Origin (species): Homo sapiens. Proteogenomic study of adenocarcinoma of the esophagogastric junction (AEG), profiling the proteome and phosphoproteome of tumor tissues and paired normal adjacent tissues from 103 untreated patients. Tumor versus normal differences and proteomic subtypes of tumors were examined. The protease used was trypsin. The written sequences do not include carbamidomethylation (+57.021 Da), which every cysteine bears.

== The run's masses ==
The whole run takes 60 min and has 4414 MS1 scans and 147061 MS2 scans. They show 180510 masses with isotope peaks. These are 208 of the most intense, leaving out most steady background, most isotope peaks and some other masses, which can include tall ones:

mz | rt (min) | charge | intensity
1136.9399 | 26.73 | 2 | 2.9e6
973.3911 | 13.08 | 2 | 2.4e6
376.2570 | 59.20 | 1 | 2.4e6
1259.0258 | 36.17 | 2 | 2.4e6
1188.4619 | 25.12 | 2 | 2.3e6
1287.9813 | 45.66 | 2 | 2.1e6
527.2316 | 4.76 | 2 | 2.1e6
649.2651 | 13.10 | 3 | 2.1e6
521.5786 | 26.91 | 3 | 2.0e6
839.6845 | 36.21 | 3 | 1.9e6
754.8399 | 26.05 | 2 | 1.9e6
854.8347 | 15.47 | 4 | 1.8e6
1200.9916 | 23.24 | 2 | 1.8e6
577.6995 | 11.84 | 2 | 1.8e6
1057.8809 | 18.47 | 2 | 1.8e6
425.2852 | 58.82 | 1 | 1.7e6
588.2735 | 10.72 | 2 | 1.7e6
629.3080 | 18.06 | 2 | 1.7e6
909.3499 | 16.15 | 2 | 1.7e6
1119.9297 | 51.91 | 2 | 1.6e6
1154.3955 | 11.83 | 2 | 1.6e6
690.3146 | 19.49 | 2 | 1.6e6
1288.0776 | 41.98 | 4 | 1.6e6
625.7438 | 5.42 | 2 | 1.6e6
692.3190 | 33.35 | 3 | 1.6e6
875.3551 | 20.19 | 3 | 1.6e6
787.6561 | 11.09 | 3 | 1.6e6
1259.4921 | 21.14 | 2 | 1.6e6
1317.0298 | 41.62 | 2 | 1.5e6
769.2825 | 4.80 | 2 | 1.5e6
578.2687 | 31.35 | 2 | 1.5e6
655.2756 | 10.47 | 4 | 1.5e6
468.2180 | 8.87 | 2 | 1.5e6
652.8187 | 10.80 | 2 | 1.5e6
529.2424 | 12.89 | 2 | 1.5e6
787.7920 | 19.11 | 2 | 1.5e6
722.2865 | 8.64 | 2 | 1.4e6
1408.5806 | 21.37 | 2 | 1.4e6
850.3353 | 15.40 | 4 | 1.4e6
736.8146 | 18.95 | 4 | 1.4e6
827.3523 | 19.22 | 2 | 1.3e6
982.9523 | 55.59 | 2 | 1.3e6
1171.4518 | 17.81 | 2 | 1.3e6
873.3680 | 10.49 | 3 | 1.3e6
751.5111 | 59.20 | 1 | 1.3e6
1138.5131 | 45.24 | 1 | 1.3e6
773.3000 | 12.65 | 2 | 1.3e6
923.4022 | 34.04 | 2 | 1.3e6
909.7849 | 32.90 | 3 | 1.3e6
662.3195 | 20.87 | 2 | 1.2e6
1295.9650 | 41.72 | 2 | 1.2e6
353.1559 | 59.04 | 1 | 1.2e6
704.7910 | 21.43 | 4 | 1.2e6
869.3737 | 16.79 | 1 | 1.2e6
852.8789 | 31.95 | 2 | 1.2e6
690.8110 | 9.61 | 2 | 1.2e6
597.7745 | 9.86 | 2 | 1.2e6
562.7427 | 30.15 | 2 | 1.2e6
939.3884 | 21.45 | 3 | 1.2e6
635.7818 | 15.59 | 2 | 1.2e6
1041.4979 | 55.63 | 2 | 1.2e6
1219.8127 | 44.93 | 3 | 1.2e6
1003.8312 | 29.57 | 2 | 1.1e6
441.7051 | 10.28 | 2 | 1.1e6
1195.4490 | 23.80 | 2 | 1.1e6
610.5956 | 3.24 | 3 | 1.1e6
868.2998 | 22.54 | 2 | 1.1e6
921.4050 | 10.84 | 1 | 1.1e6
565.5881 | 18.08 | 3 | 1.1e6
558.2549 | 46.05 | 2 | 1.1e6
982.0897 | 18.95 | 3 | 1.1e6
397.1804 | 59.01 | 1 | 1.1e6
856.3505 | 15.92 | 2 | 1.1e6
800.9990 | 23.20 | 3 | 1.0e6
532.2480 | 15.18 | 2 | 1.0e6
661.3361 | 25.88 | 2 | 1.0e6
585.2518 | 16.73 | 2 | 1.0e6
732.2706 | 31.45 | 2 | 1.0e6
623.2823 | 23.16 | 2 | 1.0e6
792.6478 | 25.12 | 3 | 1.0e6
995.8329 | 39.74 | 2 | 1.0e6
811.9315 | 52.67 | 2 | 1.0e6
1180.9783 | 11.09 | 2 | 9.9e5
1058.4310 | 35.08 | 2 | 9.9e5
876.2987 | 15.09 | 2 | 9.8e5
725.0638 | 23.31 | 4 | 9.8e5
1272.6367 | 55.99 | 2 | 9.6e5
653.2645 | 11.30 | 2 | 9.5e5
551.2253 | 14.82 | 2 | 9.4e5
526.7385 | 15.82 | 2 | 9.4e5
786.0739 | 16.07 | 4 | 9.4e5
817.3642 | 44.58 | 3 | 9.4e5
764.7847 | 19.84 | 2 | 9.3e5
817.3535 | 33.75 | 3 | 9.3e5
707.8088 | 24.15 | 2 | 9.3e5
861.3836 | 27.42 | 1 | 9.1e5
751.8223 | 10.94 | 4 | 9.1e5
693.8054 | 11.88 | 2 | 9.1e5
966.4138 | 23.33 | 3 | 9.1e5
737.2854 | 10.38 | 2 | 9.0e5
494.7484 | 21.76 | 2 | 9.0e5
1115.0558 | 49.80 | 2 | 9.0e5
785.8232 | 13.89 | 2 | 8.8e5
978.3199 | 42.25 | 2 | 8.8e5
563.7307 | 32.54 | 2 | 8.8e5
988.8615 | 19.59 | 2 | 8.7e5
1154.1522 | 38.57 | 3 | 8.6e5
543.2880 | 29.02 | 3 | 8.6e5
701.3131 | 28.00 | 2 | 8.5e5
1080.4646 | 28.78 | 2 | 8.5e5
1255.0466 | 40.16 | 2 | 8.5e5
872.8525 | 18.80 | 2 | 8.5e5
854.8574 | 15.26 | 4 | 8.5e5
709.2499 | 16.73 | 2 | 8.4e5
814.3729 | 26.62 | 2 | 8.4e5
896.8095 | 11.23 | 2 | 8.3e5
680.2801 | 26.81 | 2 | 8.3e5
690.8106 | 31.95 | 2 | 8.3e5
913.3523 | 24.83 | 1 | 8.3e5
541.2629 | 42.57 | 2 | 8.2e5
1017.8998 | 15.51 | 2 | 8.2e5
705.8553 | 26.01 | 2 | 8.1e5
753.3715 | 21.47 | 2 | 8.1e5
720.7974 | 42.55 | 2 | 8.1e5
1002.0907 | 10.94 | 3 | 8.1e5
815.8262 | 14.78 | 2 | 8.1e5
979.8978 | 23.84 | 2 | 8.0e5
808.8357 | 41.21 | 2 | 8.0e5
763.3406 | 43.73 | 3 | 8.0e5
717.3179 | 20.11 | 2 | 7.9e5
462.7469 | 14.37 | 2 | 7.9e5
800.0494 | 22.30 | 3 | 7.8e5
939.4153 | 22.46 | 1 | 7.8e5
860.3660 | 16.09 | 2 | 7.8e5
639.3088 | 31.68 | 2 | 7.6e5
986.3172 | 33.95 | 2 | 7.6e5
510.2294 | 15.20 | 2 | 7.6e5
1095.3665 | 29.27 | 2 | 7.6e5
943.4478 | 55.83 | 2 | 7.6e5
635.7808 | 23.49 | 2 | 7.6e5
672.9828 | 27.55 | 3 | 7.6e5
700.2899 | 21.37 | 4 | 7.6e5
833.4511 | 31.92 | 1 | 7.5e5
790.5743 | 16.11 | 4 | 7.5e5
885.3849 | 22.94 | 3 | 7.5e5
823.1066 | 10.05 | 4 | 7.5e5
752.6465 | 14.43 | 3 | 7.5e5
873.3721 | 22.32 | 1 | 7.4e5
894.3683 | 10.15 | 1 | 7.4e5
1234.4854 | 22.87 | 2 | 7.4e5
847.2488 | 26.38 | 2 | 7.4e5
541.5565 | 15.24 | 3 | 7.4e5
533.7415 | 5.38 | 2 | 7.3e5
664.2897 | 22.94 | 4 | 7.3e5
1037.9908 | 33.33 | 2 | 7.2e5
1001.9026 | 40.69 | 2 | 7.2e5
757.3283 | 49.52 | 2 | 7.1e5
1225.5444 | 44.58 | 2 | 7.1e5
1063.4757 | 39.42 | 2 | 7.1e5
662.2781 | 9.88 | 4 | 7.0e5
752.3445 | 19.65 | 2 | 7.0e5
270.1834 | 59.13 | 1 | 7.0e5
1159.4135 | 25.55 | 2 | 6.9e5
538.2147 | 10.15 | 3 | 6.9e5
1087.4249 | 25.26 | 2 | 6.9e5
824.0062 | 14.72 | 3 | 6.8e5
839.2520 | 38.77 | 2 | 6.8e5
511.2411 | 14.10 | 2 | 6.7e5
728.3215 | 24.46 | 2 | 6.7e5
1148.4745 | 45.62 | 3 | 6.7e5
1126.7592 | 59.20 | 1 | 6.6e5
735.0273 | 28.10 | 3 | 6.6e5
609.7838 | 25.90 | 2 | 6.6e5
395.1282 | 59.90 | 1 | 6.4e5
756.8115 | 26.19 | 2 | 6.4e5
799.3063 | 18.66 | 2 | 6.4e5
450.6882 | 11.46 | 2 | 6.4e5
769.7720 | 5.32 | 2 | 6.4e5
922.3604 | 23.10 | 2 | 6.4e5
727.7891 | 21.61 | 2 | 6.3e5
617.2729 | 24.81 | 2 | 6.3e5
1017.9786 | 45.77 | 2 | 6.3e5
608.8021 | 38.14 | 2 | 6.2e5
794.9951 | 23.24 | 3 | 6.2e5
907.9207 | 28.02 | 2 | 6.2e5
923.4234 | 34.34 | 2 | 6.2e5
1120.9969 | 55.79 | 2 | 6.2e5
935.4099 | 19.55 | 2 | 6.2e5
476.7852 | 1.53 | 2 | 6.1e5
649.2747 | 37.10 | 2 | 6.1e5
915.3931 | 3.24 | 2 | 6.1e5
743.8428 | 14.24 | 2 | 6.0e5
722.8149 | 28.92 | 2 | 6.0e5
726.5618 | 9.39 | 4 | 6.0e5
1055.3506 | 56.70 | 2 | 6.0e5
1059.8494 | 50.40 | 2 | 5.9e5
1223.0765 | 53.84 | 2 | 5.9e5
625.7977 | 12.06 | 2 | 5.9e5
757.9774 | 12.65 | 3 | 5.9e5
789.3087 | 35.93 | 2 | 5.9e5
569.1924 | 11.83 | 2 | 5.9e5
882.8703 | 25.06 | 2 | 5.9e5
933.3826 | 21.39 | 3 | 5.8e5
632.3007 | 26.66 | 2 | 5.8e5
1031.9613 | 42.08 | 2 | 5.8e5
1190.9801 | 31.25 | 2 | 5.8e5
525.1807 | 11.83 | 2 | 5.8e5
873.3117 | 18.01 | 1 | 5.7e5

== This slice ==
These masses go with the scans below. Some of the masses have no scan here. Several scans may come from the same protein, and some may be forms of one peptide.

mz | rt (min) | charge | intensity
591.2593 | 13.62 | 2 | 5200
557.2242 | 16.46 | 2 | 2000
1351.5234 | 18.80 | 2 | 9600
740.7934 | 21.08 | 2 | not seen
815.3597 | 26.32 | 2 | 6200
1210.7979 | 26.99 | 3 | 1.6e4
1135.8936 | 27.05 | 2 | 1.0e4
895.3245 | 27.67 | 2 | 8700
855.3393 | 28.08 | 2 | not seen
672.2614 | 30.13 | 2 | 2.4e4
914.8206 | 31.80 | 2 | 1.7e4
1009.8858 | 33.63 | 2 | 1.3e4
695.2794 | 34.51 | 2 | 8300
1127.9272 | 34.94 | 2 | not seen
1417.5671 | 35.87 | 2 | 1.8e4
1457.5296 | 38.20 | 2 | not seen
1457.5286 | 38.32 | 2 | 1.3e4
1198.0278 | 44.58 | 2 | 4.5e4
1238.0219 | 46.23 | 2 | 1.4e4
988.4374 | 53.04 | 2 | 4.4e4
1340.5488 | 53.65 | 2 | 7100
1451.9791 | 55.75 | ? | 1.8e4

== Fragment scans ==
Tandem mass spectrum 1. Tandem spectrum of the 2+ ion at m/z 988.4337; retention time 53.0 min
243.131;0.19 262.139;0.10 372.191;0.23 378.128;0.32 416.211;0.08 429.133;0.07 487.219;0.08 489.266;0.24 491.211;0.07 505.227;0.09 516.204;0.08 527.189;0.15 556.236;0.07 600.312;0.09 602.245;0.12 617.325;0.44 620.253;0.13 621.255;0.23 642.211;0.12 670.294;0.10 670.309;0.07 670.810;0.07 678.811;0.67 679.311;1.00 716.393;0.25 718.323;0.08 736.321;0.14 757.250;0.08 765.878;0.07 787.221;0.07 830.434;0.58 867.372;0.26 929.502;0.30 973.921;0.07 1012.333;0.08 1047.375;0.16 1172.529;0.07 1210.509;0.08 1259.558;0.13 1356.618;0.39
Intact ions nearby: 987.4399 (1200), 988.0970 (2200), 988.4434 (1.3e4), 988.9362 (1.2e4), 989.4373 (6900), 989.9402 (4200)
Peak assignments: 262.139 y2 +DK, 489.266 y4 +NL, 617.325 y5 +Q, 716.393 y6 +V, 830.434 y7 +N, 929.502 y8 +V, 1172.529 y9 +Y[+79.9663], 1259.558 y10 +S, 1356.618 y11 +P, 678.811 y11²⁺, 736.321 y12²⁺ +D, 867.372 y14²⁺ +FD, 243.131 b2 +EL, 505.227 b4 +FD, 620.253 b5 +D, 1047.375 b8 +PSY[+79.9663], 670.294 y11-NH3²⁺, 372.191 b3-H2O, 487.219 b4-H2O, 602.245 b5-H2O, 378.128 internal-FDD, 491.211 internal-LFDD, 527.189 internal-PSY[+79.9663]V, 679.311 y11²⁺ isotope
Peptide candidates:
#1 ELFDDPSY[+79.9663]VNVQNLDK: 0.98

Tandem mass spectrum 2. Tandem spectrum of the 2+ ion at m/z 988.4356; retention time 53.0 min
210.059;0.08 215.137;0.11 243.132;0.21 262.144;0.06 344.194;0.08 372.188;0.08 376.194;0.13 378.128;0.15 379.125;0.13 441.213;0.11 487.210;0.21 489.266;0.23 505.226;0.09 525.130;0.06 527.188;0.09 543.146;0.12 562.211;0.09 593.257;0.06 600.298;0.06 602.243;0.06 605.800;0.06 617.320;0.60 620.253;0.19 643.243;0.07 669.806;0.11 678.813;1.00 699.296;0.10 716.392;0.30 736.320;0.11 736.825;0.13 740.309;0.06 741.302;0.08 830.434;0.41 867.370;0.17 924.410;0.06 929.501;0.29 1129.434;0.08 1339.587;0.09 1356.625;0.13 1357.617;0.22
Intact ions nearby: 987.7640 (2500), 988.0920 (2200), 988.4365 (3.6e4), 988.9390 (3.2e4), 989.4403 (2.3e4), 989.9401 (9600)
The same precursor as scan 1 and at about the same time. A modification may sit on another residue here, which would move the fragments between the two sites. Shared peaks include that scan's y5, y6, y7, y8, y11, y11²⁺, y12²⁺ and y14²⁺.
Peak assignments: 262.144 y2 +DK, 489.266 y4 +NL, 617.320 y5 +Q, 716.392 y6 +V, 830.434 y7 +N, 929.501 y8 +V, 1356.625 y11 +PS[+79.9663]Y, 678.813 y11²⁺, 736.320 y12²⁺ +D, 867.370 y14²⁺ +FD, 243.132 b2 +EL, 505.226 b4 +FD, 620.253 b5 +D, 600.298 y5-NH3, 1339.587 y11-NH3, 669.806 y11-H2O²⁺, 372.188 b3-H2O, 487.210 b4-H2O, 602.243 b5-H2O, 699.296 b6-H2O, 215.137 a2, 378.128 internal-FDD, 527.188 internal-PS[+79.9663]YV, 543.146 internal-DPS[+79.9663]Y, 736.825 y12²⁺ isotope
Peptide candidates:
#1 ELFDDPS[+79.9663]YVNVQNLDK: 0.60
#2 ELFDDPSY[+79.9663]VNVQNLDK: 0.40
Localization is not certain.

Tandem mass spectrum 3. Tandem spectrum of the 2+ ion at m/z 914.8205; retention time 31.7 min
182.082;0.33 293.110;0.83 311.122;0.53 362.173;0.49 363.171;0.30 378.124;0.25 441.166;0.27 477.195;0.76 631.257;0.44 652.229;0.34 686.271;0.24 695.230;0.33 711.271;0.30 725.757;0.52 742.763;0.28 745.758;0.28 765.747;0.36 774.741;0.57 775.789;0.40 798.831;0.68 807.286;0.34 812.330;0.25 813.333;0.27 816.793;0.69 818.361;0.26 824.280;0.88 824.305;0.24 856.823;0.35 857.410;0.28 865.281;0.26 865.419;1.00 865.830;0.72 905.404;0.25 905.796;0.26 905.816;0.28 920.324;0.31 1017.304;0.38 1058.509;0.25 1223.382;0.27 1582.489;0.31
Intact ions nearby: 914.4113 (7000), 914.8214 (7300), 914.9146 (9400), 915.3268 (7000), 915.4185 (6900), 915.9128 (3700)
Peak assignments: 182.082 y1 +Y, 311.122 y2 +E, 812.330 y6, 1223.382 y9 +S[+79.9663]DE, 1582.489 y12 +DDE, 865.281 y13²⁺ +F, 362.173 b3 +VFD, 477.195 b4 +D, 1017.304 b8, 695.230 b11²⁺ +KED, 824.280 b13²⁺ +EE, 293.110 y2-H2O, 742.763 y12-H3PO4²⁺, 865.830 prec-H3PO4²⁺, 905.816 prec-H2O²⁺
Peptide candidates:
#1 VFDDES[+79.9663]DEKEDEEY: 0.99

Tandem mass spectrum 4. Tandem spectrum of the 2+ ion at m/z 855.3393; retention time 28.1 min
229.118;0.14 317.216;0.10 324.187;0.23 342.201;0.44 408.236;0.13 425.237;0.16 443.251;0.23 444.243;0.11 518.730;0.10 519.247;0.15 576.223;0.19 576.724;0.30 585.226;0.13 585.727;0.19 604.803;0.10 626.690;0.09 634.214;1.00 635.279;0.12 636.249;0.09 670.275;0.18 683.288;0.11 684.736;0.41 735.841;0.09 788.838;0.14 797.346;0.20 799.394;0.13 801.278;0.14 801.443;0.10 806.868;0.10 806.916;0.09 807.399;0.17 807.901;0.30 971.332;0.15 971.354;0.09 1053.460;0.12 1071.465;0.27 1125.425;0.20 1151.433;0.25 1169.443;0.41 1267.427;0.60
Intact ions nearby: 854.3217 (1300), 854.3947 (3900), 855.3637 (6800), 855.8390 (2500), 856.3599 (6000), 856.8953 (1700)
Peak assignments: 519.247 y4, 801.278 y6 +S[+79.9663]D, 1267.427 y10, 634.214 y10²⁺, 684.736 y11²⁺ +T, 229.118 b2 +EV, 342.201 b3 +L, 443.251 b4 +T, 971.354 y8-H3PO4, 1169.443 y10-H3PO4, 585.226 y10-H3PO4²⁺, 324.187 b3-H2O, 425.237 b4-H2O
Peptide candidates:
#1 EVLTPTS[+79.9663]TS[+79.9663]DNETR: 0.55
#2 EVLTPTST[+79.9663]S[+79.9663]DNETR: 0.10
#3 EVLTPTS[+79.9663]T[+79.9663]SDNETR: 0.05
#4 EVLTPTS[+79.9663]TSDNET[+79.9663]R: 0.05
Localization is not certain.

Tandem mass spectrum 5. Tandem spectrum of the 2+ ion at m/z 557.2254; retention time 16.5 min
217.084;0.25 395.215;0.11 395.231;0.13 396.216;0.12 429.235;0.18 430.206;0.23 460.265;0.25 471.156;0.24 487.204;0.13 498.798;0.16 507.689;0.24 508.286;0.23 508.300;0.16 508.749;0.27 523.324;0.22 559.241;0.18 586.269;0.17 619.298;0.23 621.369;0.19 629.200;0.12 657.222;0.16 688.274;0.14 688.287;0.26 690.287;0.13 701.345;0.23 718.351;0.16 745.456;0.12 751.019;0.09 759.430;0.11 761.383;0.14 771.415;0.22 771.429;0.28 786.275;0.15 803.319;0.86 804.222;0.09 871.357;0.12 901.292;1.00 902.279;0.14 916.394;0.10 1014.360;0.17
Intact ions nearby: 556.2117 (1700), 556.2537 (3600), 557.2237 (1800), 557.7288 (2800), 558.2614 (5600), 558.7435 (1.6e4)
Peak assignments: 471.156 y3 +S[+79.9663]ER, 657.222 y5 +EG, 786.275 y6 +E, 901.292 y7 +D, 1014.360 y8 +L, 507.689 y8²⁺, 586.269 b5, 430.206 y4-H3PO4, 559.241 y5-H3PO4, 688.287 y6-H3PO4, 803.319 y7-H3PO4, 916.394 y8-H3PO4, 487.204 internal-LDEE
Peptide candidates:
#1 VLDEEGS[+79.9663]ER: 0.99

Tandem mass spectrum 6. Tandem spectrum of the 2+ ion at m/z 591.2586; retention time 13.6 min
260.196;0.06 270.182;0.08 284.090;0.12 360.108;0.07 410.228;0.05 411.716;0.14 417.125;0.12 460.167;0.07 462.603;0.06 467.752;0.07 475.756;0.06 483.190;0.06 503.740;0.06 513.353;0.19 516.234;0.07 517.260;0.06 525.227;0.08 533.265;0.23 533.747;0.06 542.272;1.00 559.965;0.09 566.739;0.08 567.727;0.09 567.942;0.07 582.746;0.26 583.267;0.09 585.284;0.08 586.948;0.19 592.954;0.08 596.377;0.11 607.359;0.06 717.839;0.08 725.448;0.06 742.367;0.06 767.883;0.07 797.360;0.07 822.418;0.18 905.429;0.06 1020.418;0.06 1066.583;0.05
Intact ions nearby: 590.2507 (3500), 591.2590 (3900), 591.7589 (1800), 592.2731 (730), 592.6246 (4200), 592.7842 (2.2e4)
Peak assignments: 513.353 y4, 822.418 y7 +GAT[+79.9663], 411.716 y7²⁺, 533.747 y9²⁺ +DE, 360.108 b3 +DDE, 417.125 b4 +G, 596.377 y5-H3PO4, 525.227 y9-NH3²⁺, 542.272 prec-H3PO4²⁺, 582.746 prec-NH3²⁺
Peptide candidates:
#1 DDEGAT[+79.9663]PIKR: 0.99

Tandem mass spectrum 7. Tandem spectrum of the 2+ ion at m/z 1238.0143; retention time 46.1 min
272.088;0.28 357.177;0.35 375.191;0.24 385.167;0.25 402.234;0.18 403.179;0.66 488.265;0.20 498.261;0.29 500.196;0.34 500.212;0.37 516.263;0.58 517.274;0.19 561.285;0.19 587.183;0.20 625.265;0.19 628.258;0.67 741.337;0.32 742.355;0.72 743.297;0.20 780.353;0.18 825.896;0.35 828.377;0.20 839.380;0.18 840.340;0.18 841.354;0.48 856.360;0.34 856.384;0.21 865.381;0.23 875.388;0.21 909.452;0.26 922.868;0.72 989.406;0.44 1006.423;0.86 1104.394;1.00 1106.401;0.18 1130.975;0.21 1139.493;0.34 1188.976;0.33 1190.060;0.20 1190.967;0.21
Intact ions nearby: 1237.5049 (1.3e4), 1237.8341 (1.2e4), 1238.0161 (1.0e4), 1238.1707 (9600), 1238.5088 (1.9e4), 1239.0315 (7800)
Peak assignments: 500.212 y4, 743.297 y6 +EN, 840.340 y7 +P, 1104.394 y9 +PS[+79.9663], 922.868 y16²⁺, 403.179 b4, 516.263 b5 +I, 402.234 y4-H3PO4, 742.355 y7-H3PO4, 1006.423 y9-H3PO4, 272.088 b3-H2O, 385.167 b4-H2O, 498.261 b5-H2O, 488.265 a5, 357.177 internal-QDL
Peptide candidates:
#1 DSSIIDPGTEQDLPS[+79.9663]PENSS[+79.9663]VK: 0.60
#2 DSSIIDPGTEQDLPS[+79.9663]PENS[+79.9663]SVK: 0.30
Localization is not certain.

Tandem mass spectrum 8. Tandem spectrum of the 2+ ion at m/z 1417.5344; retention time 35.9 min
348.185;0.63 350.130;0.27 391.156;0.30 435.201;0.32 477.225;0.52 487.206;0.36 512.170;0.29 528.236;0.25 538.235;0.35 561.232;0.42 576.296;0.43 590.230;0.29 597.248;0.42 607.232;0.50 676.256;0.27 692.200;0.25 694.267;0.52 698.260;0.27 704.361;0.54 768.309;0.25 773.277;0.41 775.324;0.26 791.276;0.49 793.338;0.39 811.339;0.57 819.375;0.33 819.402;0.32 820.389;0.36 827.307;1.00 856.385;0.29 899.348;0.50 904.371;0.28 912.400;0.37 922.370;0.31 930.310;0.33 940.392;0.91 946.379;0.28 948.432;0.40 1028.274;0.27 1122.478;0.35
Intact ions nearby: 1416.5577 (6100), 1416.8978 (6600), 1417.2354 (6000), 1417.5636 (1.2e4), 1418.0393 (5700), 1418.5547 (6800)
Peak assignments: 348.185 y3 +NSK, 477.225 y4 +E, 576.296 y5 +V, 704.361 y6 +Q, 819.375 y7 +D, 948.432 y8 +E, 1122.478 y10 +SS, 827.307 b8, 940.392 b9 +L, 607.232 b6-H2O, 694.267 b7-H2O, 922.370 b9-H2O
Peptide candidates:
#1 ESTGSYSDLYPDS[+79.9663]DDSSEDQVENSK: 0.75
#2 ESTGSYSDLYPDSDDSS[+79.9663]EDQVENSK: 0.05
Localization is not certain.

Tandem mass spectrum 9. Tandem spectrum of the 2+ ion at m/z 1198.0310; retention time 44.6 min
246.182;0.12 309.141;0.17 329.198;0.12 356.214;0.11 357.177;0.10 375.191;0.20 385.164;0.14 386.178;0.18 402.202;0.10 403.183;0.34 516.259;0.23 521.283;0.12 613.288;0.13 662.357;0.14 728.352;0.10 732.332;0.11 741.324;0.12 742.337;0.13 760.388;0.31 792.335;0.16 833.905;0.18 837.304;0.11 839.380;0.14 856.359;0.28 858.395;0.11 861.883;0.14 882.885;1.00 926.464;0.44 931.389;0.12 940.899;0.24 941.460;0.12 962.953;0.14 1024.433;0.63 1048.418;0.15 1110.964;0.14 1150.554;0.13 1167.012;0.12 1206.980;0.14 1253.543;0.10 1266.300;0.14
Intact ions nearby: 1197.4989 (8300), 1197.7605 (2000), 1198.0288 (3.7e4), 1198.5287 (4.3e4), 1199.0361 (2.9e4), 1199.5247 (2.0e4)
Peak assignments: 246.182 y2 +VK, 760.388 y7, 1024.433 y9 +PS[+79.9663], 882.885 y16²⁺, 403.183 b4, 516.259 b5 +I, 728.352 b7 +DP, 926.464 y9-H3PO4, 833.905 y16-H3PO4²⁺, 931.389 y17-H2O²⁺, 613.288 b6-H2O, 375.191 a4, 357.177 internal-QDL
Peptide candidates:
#1 DSSIIDPGTEQDLPS[+79.9663]PENSSVK: 0.80
#2 DSSIIDPGTEQDLPSPENSS[+79.9663]VK: 0.05
Localization is not certain.

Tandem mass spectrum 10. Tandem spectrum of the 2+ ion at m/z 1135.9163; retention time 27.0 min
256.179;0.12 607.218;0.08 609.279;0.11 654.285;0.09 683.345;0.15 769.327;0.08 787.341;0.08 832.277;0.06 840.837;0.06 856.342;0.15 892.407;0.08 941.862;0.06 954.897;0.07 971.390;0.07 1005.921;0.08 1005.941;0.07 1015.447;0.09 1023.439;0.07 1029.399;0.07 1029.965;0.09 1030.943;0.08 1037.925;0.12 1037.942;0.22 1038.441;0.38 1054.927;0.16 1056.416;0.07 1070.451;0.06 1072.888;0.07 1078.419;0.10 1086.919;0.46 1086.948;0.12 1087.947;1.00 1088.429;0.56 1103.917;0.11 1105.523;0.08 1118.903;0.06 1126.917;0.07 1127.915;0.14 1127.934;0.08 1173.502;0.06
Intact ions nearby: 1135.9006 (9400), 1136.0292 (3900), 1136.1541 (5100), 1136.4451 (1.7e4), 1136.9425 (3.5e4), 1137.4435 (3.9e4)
Peak assignments: 769.327 y6, 971.390 y8 +DS, 1070.451 y9 +V, 256.179 b2 +RV, 607.218 b5-H3PO4, 1086.919 prec-H3PO4²⁺, 1126.917 prec-H2O²⁺
Peptide candidates:
#1 RVS[+79.9663]S[+79.9663]DEEHTVDSCISDM[+15.9949]K: 0.70
#2 RVS[+79.9663]SDEEHT[+79.9663]VDSCISDM[+15.9949]K: 0.05
#3 RVSS[+79.9663]DEEHT[+79.9663]VDSCISDM[+15.9949]K: 0.05
Localization is not certain.

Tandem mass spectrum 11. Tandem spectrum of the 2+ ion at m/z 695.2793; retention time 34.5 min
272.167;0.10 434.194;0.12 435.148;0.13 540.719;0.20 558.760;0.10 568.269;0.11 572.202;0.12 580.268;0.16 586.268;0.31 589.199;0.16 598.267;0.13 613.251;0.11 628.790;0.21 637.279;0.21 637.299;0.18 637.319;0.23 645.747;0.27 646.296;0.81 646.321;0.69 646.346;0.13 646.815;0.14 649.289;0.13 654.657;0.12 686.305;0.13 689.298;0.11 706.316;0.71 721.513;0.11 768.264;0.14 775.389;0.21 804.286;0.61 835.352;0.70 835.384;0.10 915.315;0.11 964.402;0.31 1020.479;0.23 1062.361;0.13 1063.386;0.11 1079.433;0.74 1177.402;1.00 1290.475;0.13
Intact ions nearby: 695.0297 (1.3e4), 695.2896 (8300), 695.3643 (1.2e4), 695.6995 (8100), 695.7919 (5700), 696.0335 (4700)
Relative to scan 5, the neutral mass is about 276.11 Da heavier. Recurring here: that scan's b5. Shifted by that mass, divided by the ion's charge: scan 5's y6 to 1062.361 (y8 here), y7 to 1177.402 (y9 here), y8 to 1290.475 (y10 here), y8²⁺ to 645.747 (y10²⁺ here).
Peak assignments: 580.268 y4, 804.286 y6 +GS[+79.9663], 1062.361 y8 +EE, 1177.402 y9 +D, 589.199 y9²⁺, 1290.475 y10 +L, 645.747 y10²⁺, 586.268 b5, 434.194 y3-NH3, 649.289 y5-H3PO4, 706.316 y6-H3PO4, 835.352 y7-H3PO4, 915.315 y7-H2O, 964.402 y8-H3PO4, 1079.433 y9-H3PO4, 646.296 prec-H3PO4²⁺
Peptide candidates:
#1 VLDEEGS[+79.9663]EREF: 0.99

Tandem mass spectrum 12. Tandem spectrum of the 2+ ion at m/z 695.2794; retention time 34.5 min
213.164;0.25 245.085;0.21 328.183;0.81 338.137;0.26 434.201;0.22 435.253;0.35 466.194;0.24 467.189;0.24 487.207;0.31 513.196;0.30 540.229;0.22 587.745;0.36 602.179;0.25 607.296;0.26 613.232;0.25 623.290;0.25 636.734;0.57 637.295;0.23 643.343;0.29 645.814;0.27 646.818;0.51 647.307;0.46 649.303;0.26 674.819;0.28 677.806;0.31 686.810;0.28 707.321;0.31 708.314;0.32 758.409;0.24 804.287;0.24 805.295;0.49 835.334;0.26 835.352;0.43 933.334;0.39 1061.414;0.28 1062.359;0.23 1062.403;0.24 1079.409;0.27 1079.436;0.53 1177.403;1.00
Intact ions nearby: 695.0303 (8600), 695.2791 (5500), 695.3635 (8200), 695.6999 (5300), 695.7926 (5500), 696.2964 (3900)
Same precursor as scan 11 and at about the same time. Shared peaks include scan 11's y6, y8 and y9.
Peak assignments: 804.287 y6, 933.334 y7 +E, 1062.359 y8 +E, 1177.403 y9 +D, 213.164 b2 +VL, 328.183 b3 +D, 434.201 y3-NH3, 649.303 y5-H3PO4, 835.352 y7-H3PO4, 1079.436 y9-H3PO4, 636.734 y10-H2O²⁺
Peptide candidates:
#1 VLDEEGS[+79.9663]EREF: 0.99

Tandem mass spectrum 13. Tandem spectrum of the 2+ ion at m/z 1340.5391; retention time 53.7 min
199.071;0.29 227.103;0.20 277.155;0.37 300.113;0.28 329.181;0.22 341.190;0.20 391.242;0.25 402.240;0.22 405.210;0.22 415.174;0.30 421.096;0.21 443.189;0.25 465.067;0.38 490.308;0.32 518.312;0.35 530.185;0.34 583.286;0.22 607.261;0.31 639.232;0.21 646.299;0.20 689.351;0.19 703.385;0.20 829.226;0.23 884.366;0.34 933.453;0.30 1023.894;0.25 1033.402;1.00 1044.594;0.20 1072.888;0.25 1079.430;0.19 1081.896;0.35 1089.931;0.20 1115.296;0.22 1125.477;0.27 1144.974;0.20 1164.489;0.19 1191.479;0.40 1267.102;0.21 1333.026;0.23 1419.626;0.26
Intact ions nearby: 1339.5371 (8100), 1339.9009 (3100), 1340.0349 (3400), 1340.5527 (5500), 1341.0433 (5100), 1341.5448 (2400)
Peak assignments: 402.240 y4, 933.453 y9, 1081.896 y20²⁺, 277.155 b2 +LY, 1072.888 y20-H2O²⁺
Peptide candidates:
#1 LYLQPGMEDGS[+79.9663]DDMDTSVEDIGGR: 0.35
#2 LYLQPGMEDGSDDMDTS[+79.9663]VEDIGGR: 0.10
Localization is not certain.

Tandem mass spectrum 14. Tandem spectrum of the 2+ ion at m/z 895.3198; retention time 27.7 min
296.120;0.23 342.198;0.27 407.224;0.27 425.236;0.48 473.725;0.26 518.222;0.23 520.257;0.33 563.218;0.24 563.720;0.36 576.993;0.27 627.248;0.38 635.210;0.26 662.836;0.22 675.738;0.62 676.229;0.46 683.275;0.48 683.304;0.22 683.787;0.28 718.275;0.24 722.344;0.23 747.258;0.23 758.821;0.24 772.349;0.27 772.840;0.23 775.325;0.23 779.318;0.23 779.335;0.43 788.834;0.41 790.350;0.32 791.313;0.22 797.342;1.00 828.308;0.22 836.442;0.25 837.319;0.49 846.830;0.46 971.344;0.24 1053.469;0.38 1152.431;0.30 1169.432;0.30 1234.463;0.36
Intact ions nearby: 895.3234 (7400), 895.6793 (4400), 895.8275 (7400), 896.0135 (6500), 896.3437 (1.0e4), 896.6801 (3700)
Peak assignments: 342.198 b3 +EVL, 1169.432 y10-H3PO4, 675.738 y11-H3PO4²⁺, 425.236 b4-H3PO4, 790.350 b7-H3PO4, 971.344 b8-H2O
Peptide candidates:
#1 EVLT[+79.9663]PTS[+79.9663]TS[+79.9663]DNETR: 0.20
#2 EVLT[+79.9663]PTS[+79.9663]TSDNET[+79.9663]R: 0.10
#3 EVLT[+79.9663]PTSTS[+79.9663]DNET[+79.9663]R: 0.10
#4 EVLT[+79.9663]PTST[+79.9663]S[+79.9663]DNETR: 0.05
Localization is not certain.

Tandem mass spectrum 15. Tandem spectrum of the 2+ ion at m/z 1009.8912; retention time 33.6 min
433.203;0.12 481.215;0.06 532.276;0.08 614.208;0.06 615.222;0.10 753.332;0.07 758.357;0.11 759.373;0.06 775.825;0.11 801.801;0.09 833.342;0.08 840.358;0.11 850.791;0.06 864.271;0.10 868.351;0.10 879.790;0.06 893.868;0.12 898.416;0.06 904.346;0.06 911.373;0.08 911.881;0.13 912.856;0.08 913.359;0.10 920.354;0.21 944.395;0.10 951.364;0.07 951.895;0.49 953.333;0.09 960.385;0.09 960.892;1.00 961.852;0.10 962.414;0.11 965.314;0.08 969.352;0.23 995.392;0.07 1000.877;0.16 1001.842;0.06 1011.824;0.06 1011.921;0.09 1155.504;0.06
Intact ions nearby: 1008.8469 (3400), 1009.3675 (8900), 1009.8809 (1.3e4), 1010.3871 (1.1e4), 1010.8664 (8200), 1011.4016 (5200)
Peak assignments: 753.332 y6, 840.358 y7 +S, 1155.504 y10 +TVD, 775.825 y13²⁺ +EEH, 833.342 y14²⁺ +D, 864.271 b7, 965.314 b8 +T, 911.373 y16-H3PO4²⁺, 951.364 y16-H2O²⁺, 960.892 prec-H3PO4²⁺, 1000.877 prec-H2O²⁺, 911.881 y16-H3PO4²⁺ isotope
Peptide candidates:
#1 VSS[+79.9663]DEEHTVDSCISDMK: 0.60
#2 VS[+79.9663]SDEEHTVDSCISDMK: 0.30
Localization is not certain.

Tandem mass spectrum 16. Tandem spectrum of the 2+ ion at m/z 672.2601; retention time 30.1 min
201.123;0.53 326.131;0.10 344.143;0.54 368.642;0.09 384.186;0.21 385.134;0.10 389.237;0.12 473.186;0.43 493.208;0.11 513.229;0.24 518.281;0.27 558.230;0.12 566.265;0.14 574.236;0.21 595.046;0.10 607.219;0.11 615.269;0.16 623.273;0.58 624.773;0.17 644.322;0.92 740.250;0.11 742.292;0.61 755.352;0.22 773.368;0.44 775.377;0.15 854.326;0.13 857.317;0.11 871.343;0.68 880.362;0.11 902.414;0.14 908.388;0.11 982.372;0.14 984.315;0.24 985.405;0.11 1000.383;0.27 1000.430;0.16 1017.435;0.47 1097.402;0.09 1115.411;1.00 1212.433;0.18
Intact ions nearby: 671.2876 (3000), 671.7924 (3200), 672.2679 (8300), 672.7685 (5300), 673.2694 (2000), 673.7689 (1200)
Peak assignments: 389.237 y3 +KEL, 518.281 y4 +E, 742.292 y6 +GS[+79.9663], 871.343 y7 +E, 1000.383 y8 +E, 1115.411 y9 +D, 344.143 b3 +DLD, 473.186 b4 +E, 1212.433 b10, 644.322 y6-H3PO4, 773.368 y7-H3PO4, 854.326 y7-NH3, 902.414 y8-H3PO4, 982.372 y8-H2O, 1017.435 y9-H3PO4, 1097.402 y9-H2O, 326.131 b3-H2O, 857.317 b8-H3PO4, 985.405 b9-H3PO4, 493.208 b9-H3PO4²⁺, 201.123 a2, 623.273 prec-H3PO4²⁺
Peptide candidates:
#1 DLDEEGS[+79.9663]EKEL: 0.99

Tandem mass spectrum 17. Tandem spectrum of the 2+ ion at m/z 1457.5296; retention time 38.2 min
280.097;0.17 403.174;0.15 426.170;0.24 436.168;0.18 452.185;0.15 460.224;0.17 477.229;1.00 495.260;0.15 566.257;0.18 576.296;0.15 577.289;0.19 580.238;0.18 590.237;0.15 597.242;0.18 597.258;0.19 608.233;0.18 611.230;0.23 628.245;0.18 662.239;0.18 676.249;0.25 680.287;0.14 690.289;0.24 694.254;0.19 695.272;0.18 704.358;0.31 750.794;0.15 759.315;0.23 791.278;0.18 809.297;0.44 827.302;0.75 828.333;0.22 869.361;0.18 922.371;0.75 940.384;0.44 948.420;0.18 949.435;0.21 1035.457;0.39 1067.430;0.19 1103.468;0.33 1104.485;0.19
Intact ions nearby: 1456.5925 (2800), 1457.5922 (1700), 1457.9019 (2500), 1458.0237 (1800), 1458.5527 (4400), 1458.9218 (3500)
Peak assignments: 477.229 y4, 576.296 y5 +V, 704.358 y6 +Q, 948.420 y8 +ED, 1035.457 y9 +S, 827.302 b8, 940.384 b9 +L, 1104.485 y10-H3PO4, 809.297 b8-H2O, 922.371 b9-H2O
Peptide candidates:
#1 ESTGSYSDLYPDS[+79.9663]DDS[+79.9663]SEDQVENSK: 0.60
#2 ESTGSYSDLYPDS[+79.9663]DDSS[+79.9663]EDQVENSK: 0.25
Localization is not certain.

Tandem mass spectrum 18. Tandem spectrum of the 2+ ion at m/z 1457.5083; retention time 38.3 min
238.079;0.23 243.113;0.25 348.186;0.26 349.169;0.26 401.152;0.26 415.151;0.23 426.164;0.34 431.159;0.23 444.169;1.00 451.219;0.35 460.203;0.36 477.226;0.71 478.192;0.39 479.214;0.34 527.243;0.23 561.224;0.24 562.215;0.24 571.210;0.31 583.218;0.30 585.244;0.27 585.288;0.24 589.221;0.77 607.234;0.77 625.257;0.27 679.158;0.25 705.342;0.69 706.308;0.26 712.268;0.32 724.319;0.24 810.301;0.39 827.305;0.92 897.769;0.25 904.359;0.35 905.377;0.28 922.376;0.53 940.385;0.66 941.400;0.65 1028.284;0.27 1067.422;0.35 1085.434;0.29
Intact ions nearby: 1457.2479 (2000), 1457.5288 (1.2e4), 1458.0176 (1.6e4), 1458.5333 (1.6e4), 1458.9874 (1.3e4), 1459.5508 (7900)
Peak assignments: 348.186 y3 +NSK, 477.226 y4 +E, 625.257 b6, 712.268 b7 +S, 827.305 b8 +D, 940.385 b9 +L, 460.203 y4-NH3, 897.769 y15-NH3²⁺, 444.169 b5-H2O, 607.234 b6-H2O, 922.376 b9-H2O, 1085.434 b10-H2O, 479.214 internal-YSDL
Peptide candidates:
#1 ESTGSYSDLYPDSDDS[+79.9663]S[+79.9663]EDQVENSK: 0.45
#2 ESTGSYSDLYPDS[+79.9663]DDSS[+79.9663]EDQVENSK: 0.30
#3 ESTGSYSDLYPDS[+79.9663]DDS[+79.9663]SEDQVENSK: 0.10
Localization is not certain.

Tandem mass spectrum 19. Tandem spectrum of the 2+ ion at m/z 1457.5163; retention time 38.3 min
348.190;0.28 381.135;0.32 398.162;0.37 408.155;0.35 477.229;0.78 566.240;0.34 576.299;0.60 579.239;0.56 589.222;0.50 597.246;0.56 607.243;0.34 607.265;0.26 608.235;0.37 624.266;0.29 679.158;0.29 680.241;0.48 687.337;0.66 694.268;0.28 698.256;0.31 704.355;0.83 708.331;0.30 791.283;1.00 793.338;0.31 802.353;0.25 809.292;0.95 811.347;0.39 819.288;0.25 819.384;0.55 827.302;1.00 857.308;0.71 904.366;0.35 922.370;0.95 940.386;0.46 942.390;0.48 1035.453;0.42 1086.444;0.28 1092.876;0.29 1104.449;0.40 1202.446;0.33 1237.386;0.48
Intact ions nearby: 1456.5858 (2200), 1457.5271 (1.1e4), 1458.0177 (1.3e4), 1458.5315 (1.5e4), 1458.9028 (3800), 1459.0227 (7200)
Peak assignments: 348.190 y3 +NSK, 477.229 y4 +E, 576.299 y5 +V, 704.355 y6 +Q, 819.384 y7 +D, 1035.453 y9 +SE, 1202.446 y10 +S[+79.9663], 827.302 b8, 940.386 b9 +L, 802.353 y7-NH3, 857.308 y15-H3PO4²⁺, 1092.876 y18-H2O²⁺, 694.268 b7-H2O, 809.292 b8-H2O, 922.370 b9-H2O
Peptide candidates:
#1 ESTGSYSDLYPDS[+79.9663]DDS[+79.9663]SEDQVENSK: 0.85

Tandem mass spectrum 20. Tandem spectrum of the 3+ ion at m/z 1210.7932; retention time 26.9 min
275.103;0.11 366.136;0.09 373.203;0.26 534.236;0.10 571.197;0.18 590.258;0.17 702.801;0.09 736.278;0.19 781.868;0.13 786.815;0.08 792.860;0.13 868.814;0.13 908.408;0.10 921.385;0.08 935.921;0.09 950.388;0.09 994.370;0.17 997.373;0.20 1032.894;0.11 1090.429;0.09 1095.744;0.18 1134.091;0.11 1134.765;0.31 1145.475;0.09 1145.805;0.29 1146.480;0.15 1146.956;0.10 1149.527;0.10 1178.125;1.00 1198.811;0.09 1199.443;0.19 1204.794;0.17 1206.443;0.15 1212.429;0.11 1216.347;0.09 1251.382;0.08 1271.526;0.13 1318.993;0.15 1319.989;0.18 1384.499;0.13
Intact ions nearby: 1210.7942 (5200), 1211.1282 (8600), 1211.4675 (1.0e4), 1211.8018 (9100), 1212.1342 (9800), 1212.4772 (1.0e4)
Peak assignments: 373.203 y3 +PEK, 590.258 y5 +GC, 868.814 y14²⁺, 997.373 y16²⁺ +KE, 1032.894 y17²⁺ +A, 1146.956 y19²⁺ +NN, 1318.993 y23²⁺, 1095.744 y29³⁺, 1134.091 y30³⁺ +D, 736.278 b7, 994.370 b9 +EE, 571.197 b6-H2O, 1178.125 prec-H3PO4³⁺, 1204.794 prec-H2O³⁺
Peptide candidates:
#1 TEDGGEFEEGASENNAKES[+79.9663]S[+79.9663]PEKEAEEGCPEK: 0.50
#2 TEDGGEFEEGAS[+79.9663]ENNAKESS[+79.9663]PEKEAEEGCPEK: 0.25
#3 TEDGGEFEEGAS[+79.9663]ENNAKES[+79.9663]SPEKEAEEGCPEK: 0.05
Localization is not certain.

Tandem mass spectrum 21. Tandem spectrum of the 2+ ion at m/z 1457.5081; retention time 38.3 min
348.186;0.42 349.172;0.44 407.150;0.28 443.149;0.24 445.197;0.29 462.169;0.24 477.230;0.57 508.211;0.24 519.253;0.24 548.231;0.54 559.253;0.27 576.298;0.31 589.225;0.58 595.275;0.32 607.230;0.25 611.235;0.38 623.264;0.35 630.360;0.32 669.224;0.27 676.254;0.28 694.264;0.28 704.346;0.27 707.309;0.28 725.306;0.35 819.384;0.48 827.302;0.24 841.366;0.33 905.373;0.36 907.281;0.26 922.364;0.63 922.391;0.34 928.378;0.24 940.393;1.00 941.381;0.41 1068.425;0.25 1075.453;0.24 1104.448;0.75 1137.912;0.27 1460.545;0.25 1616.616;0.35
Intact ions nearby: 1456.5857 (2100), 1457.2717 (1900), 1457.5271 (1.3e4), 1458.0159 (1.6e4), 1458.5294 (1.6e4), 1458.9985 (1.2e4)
Peak assignments: 348.186 y3 +NSK, 477.230 y4 +E, 576.298 y5 +V, 704.346 y6 +Q, 819.384 y7 +D, 827.302 b8, 940.393 b9 +L, 607.230 b6-H2O, 694.264 b7-H2O, 922.391 b9-H2O
Peptide candidates:
#1 ESTGSYSDLYPDSDDS[+79.9663]S[+79.9663]EDQVENSK: 0.35
#2 ESTGSYSDLYPDS[+79.9663]DDS[+79.9663]SEDQVENSK: 0.30
#3 ESTGSYSDLYPDS[+79.9663]DDSS[+79.9663]EDQVENSK: 0.20
Localization is not certain.

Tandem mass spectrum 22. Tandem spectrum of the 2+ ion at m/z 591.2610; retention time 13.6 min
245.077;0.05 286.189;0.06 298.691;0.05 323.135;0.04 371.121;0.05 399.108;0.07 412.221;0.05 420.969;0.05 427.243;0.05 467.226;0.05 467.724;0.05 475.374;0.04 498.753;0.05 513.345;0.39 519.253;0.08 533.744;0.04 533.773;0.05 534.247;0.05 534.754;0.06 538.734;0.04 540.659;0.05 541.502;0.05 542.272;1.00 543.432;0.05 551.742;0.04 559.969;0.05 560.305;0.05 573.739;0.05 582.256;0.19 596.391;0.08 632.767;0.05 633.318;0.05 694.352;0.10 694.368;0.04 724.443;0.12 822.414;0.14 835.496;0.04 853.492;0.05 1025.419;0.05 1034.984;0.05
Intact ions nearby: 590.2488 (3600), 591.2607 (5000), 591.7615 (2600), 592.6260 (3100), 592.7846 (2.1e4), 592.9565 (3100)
The same precursor as scan 6 and at about the same time. Shared peaks include scan 6's y4, y7 and y9²⁺.
Peak assignments: 513.345 y4, 694.368 y5 +T[+79.9663], 822.414 y7 +GA, 533.744 y9²⁺ +DE, 286.189 y2-NH3, 596.391 y5-H3PO4, 724.443 y7-H3PO4, 853.492 y8-H3PO4, 427.243 y8-H3PO4²⁺, 467.226 y8-H2O²⁺, 467.724 y8-NH3²⁺, 399.108 b4-H2O, 542.272 prec-H3PO4²⁺, 582.256 prec-H2O²⁺, 245.077 internal-DE, 534.247 y9²⁺ isotope
Peptide candidates:
#1 DDEGAT[+79.9663]PIKR: 0.99

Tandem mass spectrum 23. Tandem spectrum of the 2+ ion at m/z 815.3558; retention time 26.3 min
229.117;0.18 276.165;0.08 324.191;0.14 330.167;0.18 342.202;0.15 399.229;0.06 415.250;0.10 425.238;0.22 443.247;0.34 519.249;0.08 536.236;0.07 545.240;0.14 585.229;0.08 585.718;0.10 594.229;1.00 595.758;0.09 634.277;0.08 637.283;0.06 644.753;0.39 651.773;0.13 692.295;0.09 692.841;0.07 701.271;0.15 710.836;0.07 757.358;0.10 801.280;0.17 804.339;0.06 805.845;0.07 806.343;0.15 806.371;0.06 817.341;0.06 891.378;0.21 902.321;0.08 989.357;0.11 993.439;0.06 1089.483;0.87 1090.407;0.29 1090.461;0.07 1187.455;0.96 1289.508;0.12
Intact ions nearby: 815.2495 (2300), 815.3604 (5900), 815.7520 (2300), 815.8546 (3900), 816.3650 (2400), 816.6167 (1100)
Peak assignments: 276.165 y2 +TR, 519.249 y4 +NE, 634.277 y5 +D, 801.280 y6 +S[+79.9663], 902.321 y7 +T, 989.357 y8 +S, 1090.407 y9 +T, 1187.455 y10 +P, 594.229 y10²⁺, 644.753 y11²⁺ +T, 229.117 b2 +EV, 342.202 b3 +L, 443.247 b4 +T, 804.339 y7-H3PO4, 891.378 y8-H3PO4, 1089.483 y10-H3PO4, 545.240 y10-H3PO4²⁺, 585.229 y10-H2O²⁺, 585.718 y10-NH3²⁺, 595.758 y11-H3PO4²⁺, 692.295 y12-H2O²⁺, 324.191 b3-H2O, 425.238 b4-H2O, 415.250 a4, 806.343 prec-H2O²⁺
Peptide candidates:
#1 EVLTPTSTS[+79.9663]DNETR: 0.95

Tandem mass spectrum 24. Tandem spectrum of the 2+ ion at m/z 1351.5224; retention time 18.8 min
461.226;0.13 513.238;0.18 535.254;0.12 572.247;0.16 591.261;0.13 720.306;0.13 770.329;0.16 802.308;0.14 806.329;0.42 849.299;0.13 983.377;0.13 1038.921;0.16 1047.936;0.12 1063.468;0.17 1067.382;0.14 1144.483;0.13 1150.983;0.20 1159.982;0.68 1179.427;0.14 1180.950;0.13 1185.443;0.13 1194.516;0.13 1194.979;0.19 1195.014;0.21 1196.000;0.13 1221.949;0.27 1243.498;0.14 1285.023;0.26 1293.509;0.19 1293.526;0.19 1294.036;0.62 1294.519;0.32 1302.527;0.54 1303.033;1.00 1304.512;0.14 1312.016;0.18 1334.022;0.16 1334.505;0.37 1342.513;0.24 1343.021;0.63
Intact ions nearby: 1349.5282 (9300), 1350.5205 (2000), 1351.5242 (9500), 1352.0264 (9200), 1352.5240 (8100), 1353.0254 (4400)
Peak assignments: 806.329 y7, 1063.468 y9 +KE, 1159.982 y20²⁺, 1243.498 y21²⁺ +S[+79.9663], 1067.382 b9, 572.247 y5-H2O, 1150.983 y20-H2O²⁺, 1194.516 y21-H3PO4²⁺, 849.299 b7-H2O, 1179.427 b10-NH3, 983.377 b17-H2O²⁺, 1180.950 b21-H3PO4²⁺, 1302.527 prec-H3PO4²⁺, 1342.513 prec-H2O²⁺, 1343.021 prec-NH3²⁺, 1195.014 y21-H3PO4²⁺ isotope, 1303.033 prec-H3PO4²⁺ isotope
Peptide candidates:
#1 ESS[+79.9663]PEKEAEEGCPEKESEEGCPK: 0.70
#2 ES[+79.9663]SPEKEAEEGCPEKESEEGCPK: 0.15
Localization is not certain.

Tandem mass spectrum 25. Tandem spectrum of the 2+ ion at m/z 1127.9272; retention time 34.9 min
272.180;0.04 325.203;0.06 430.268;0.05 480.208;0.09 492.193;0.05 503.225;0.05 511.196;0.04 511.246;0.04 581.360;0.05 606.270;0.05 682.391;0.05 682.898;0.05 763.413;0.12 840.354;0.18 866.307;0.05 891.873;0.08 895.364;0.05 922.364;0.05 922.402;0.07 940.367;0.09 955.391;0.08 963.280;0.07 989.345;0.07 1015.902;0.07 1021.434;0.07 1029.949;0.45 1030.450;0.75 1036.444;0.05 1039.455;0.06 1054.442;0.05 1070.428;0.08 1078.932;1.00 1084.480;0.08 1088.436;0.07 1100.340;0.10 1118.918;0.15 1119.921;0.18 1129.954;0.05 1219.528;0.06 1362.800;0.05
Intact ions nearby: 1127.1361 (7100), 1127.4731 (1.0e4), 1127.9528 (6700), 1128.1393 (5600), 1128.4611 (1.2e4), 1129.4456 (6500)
Peak assignments: 480.208 y4, 840.354 y7 +SCI, 955.391 y8 +D, 1054.442 y9 +V, 963.280 b7, 1100.340 b8 +H, 989.345 b16²⁺, 1036.444 y9-H2O, 492.193 b4-H3PO4, 940.367 b16-H3PO4²⁺, 1078.932 prec-H3PO4²⁺, 1118.918 prec-H2O²⁺
Peptide candidates:
#1 RVS[+79.9663]S[+79.9663]DEEHTVDSCISDMK: 0.99

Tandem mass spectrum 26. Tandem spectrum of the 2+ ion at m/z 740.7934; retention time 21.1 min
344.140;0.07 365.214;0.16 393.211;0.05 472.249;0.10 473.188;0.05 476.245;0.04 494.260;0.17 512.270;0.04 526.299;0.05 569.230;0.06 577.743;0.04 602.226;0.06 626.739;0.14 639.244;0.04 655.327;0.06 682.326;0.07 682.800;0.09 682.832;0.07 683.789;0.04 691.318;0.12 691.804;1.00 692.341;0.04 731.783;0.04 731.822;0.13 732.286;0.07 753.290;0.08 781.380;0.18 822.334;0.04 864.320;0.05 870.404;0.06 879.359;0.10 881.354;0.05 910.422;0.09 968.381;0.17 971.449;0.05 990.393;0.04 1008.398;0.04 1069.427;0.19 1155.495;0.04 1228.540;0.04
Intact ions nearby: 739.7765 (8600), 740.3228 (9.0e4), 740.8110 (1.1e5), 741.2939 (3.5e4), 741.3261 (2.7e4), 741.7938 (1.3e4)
Against scan 16, the neutral mass is about 137.07 Da heavier. Recurring here: scan 16's b3 and b4. Shifted by that mass: that scan's y3 to 526.299 (y4 here), y6 to 879.359 (y7 here), y7 to 1008.398 (y8 here).
Peak assignments: 526.299 y4, 822.334 y6 +S[+79.9663]E, 879.359 y7 +G, 1008.398 y8 +E, 569.230 y9²⁺ +E, 626.739 y10²⁺ +D, 344.140 b3 +DLD, 473.188 b4 +E, 602.226 b5 +E, 781.380 y7-H3PO4, 910.422 y8-H3PO4, 990.393 y8-H2O, 577.743 y10-H3PO4²⁺, 691.804 prec-H3PO4²⁺, 731.783 prec-H2O²⁺, 732.286 prec-NH3²⁺
Peptide candidates:
#1 DLDEEGS[+79.9663]EKELH: 0.99

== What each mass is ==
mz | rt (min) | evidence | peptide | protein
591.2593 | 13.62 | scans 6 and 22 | DDEGAT[+79.9663]PIKR | USP34
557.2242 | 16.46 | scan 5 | VLDEEGS[+79.9663]ER | HTATSF1
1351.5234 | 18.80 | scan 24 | ESS[+79.9663]PEKEAEEGCPEKESEEGCPK (site uncertain) | HTATSF1
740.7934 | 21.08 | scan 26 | DLDEEGS[+79.9663]EKELH | HTATSF1
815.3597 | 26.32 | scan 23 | EVLTPTSTS[+79.9663]DNETR | USP34
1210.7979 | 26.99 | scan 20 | TEDGGEFEEGASENNAKES[+79.9663]S[+79.9663]PEKEAEEGCPEK (site uncertain) | HTATSF1
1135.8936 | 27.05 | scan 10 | RVS[+79.9663]S[+79.9663]DEEHTVDSCISDM[+15.9949]K (site uncertain) | USP34
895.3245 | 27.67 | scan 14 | EVLT[+79.9663]PTS[+79.9663]TS[+79.9663]DNETR (only a guess) | USP34, if the peptide is right
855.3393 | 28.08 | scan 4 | EVLTPTS[+79.9663]TS[+79.9663]DNETR (uncertain) | USP34, if the peptide is right
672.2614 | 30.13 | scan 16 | DLDEEGS[+79.9663]EKEL | HTATSF1
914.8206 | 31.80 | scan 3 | VFDDES[+79.9663]DEKEDEEY | HTATSF1
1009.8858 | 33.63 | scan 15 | VSS[+79.9663]DEEHTVDSCISDMK (site uncertain) | USP34
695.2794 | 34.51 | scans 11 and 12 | VLDEEGS[+79.9663]EREF | HTATSF1
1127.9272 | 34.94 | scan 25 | RVS[+79.9663]S[+79.9663]DEEHTVDSCISDMK | USP34
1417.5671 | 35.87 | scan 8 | ESTGSYSDLYPDS[+79.9663]DDSSEDQVENSK (uncertain) | USP34, if the peptide is right
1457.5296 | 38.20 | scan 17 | ESTGSYSDLYPDS[+79.9663]DDS[+79.9663]SEDQVENSK (uncertain) | USP34, if the peptide is right
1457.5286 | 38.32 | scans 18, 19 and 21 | ESTGSYSDLYPDS[+79.9663]DDS[+79.9663]SEDQVENSK | USP34
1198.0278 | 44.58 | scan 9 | DSSIIDPGTEQDLPS[+79.9663]PENSSVK (site uncertain) | USP34
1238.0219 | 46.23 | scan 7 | DSSIIDPGTEQDLPS[+79.9663]PENSS[+79.9663]VK (site uncertain) | USP34
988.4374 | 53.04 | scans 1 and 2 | ELFDDPSY[+79.9663]VNVQNLDK | SHC1
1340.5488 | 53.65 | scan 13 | LYLQPGMEDGS[+79.9663]DDMDTSVEDIGGR (only a guess) | USP34, if the peptide is right
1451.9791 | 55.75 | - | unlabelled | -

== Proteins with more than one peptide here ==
- Scans 3, 5, 11, 12, 16, 20, 24 and 26: 7 peptides of 17S U2 SnRNP complex component HTATSF1 (HTATSF1, O43719). These scans cover residues 434-473, 573-584, 610-620 and 637-650 of its 755 residues.
- Scans 6, 7, 9, 10, 15, 18, 19, 21, 22, 23 and 25: 6 peptides of Ubiquitin carboxyl-terminal hydrolase 34 (USP34, Q70CQ2). These scans cover residues 1457-1481, 3345-3354, 3356-3373 and 3378-3413 of its 3546 residues. Scans 4, 8, 13, 14 and 17 may belong here too.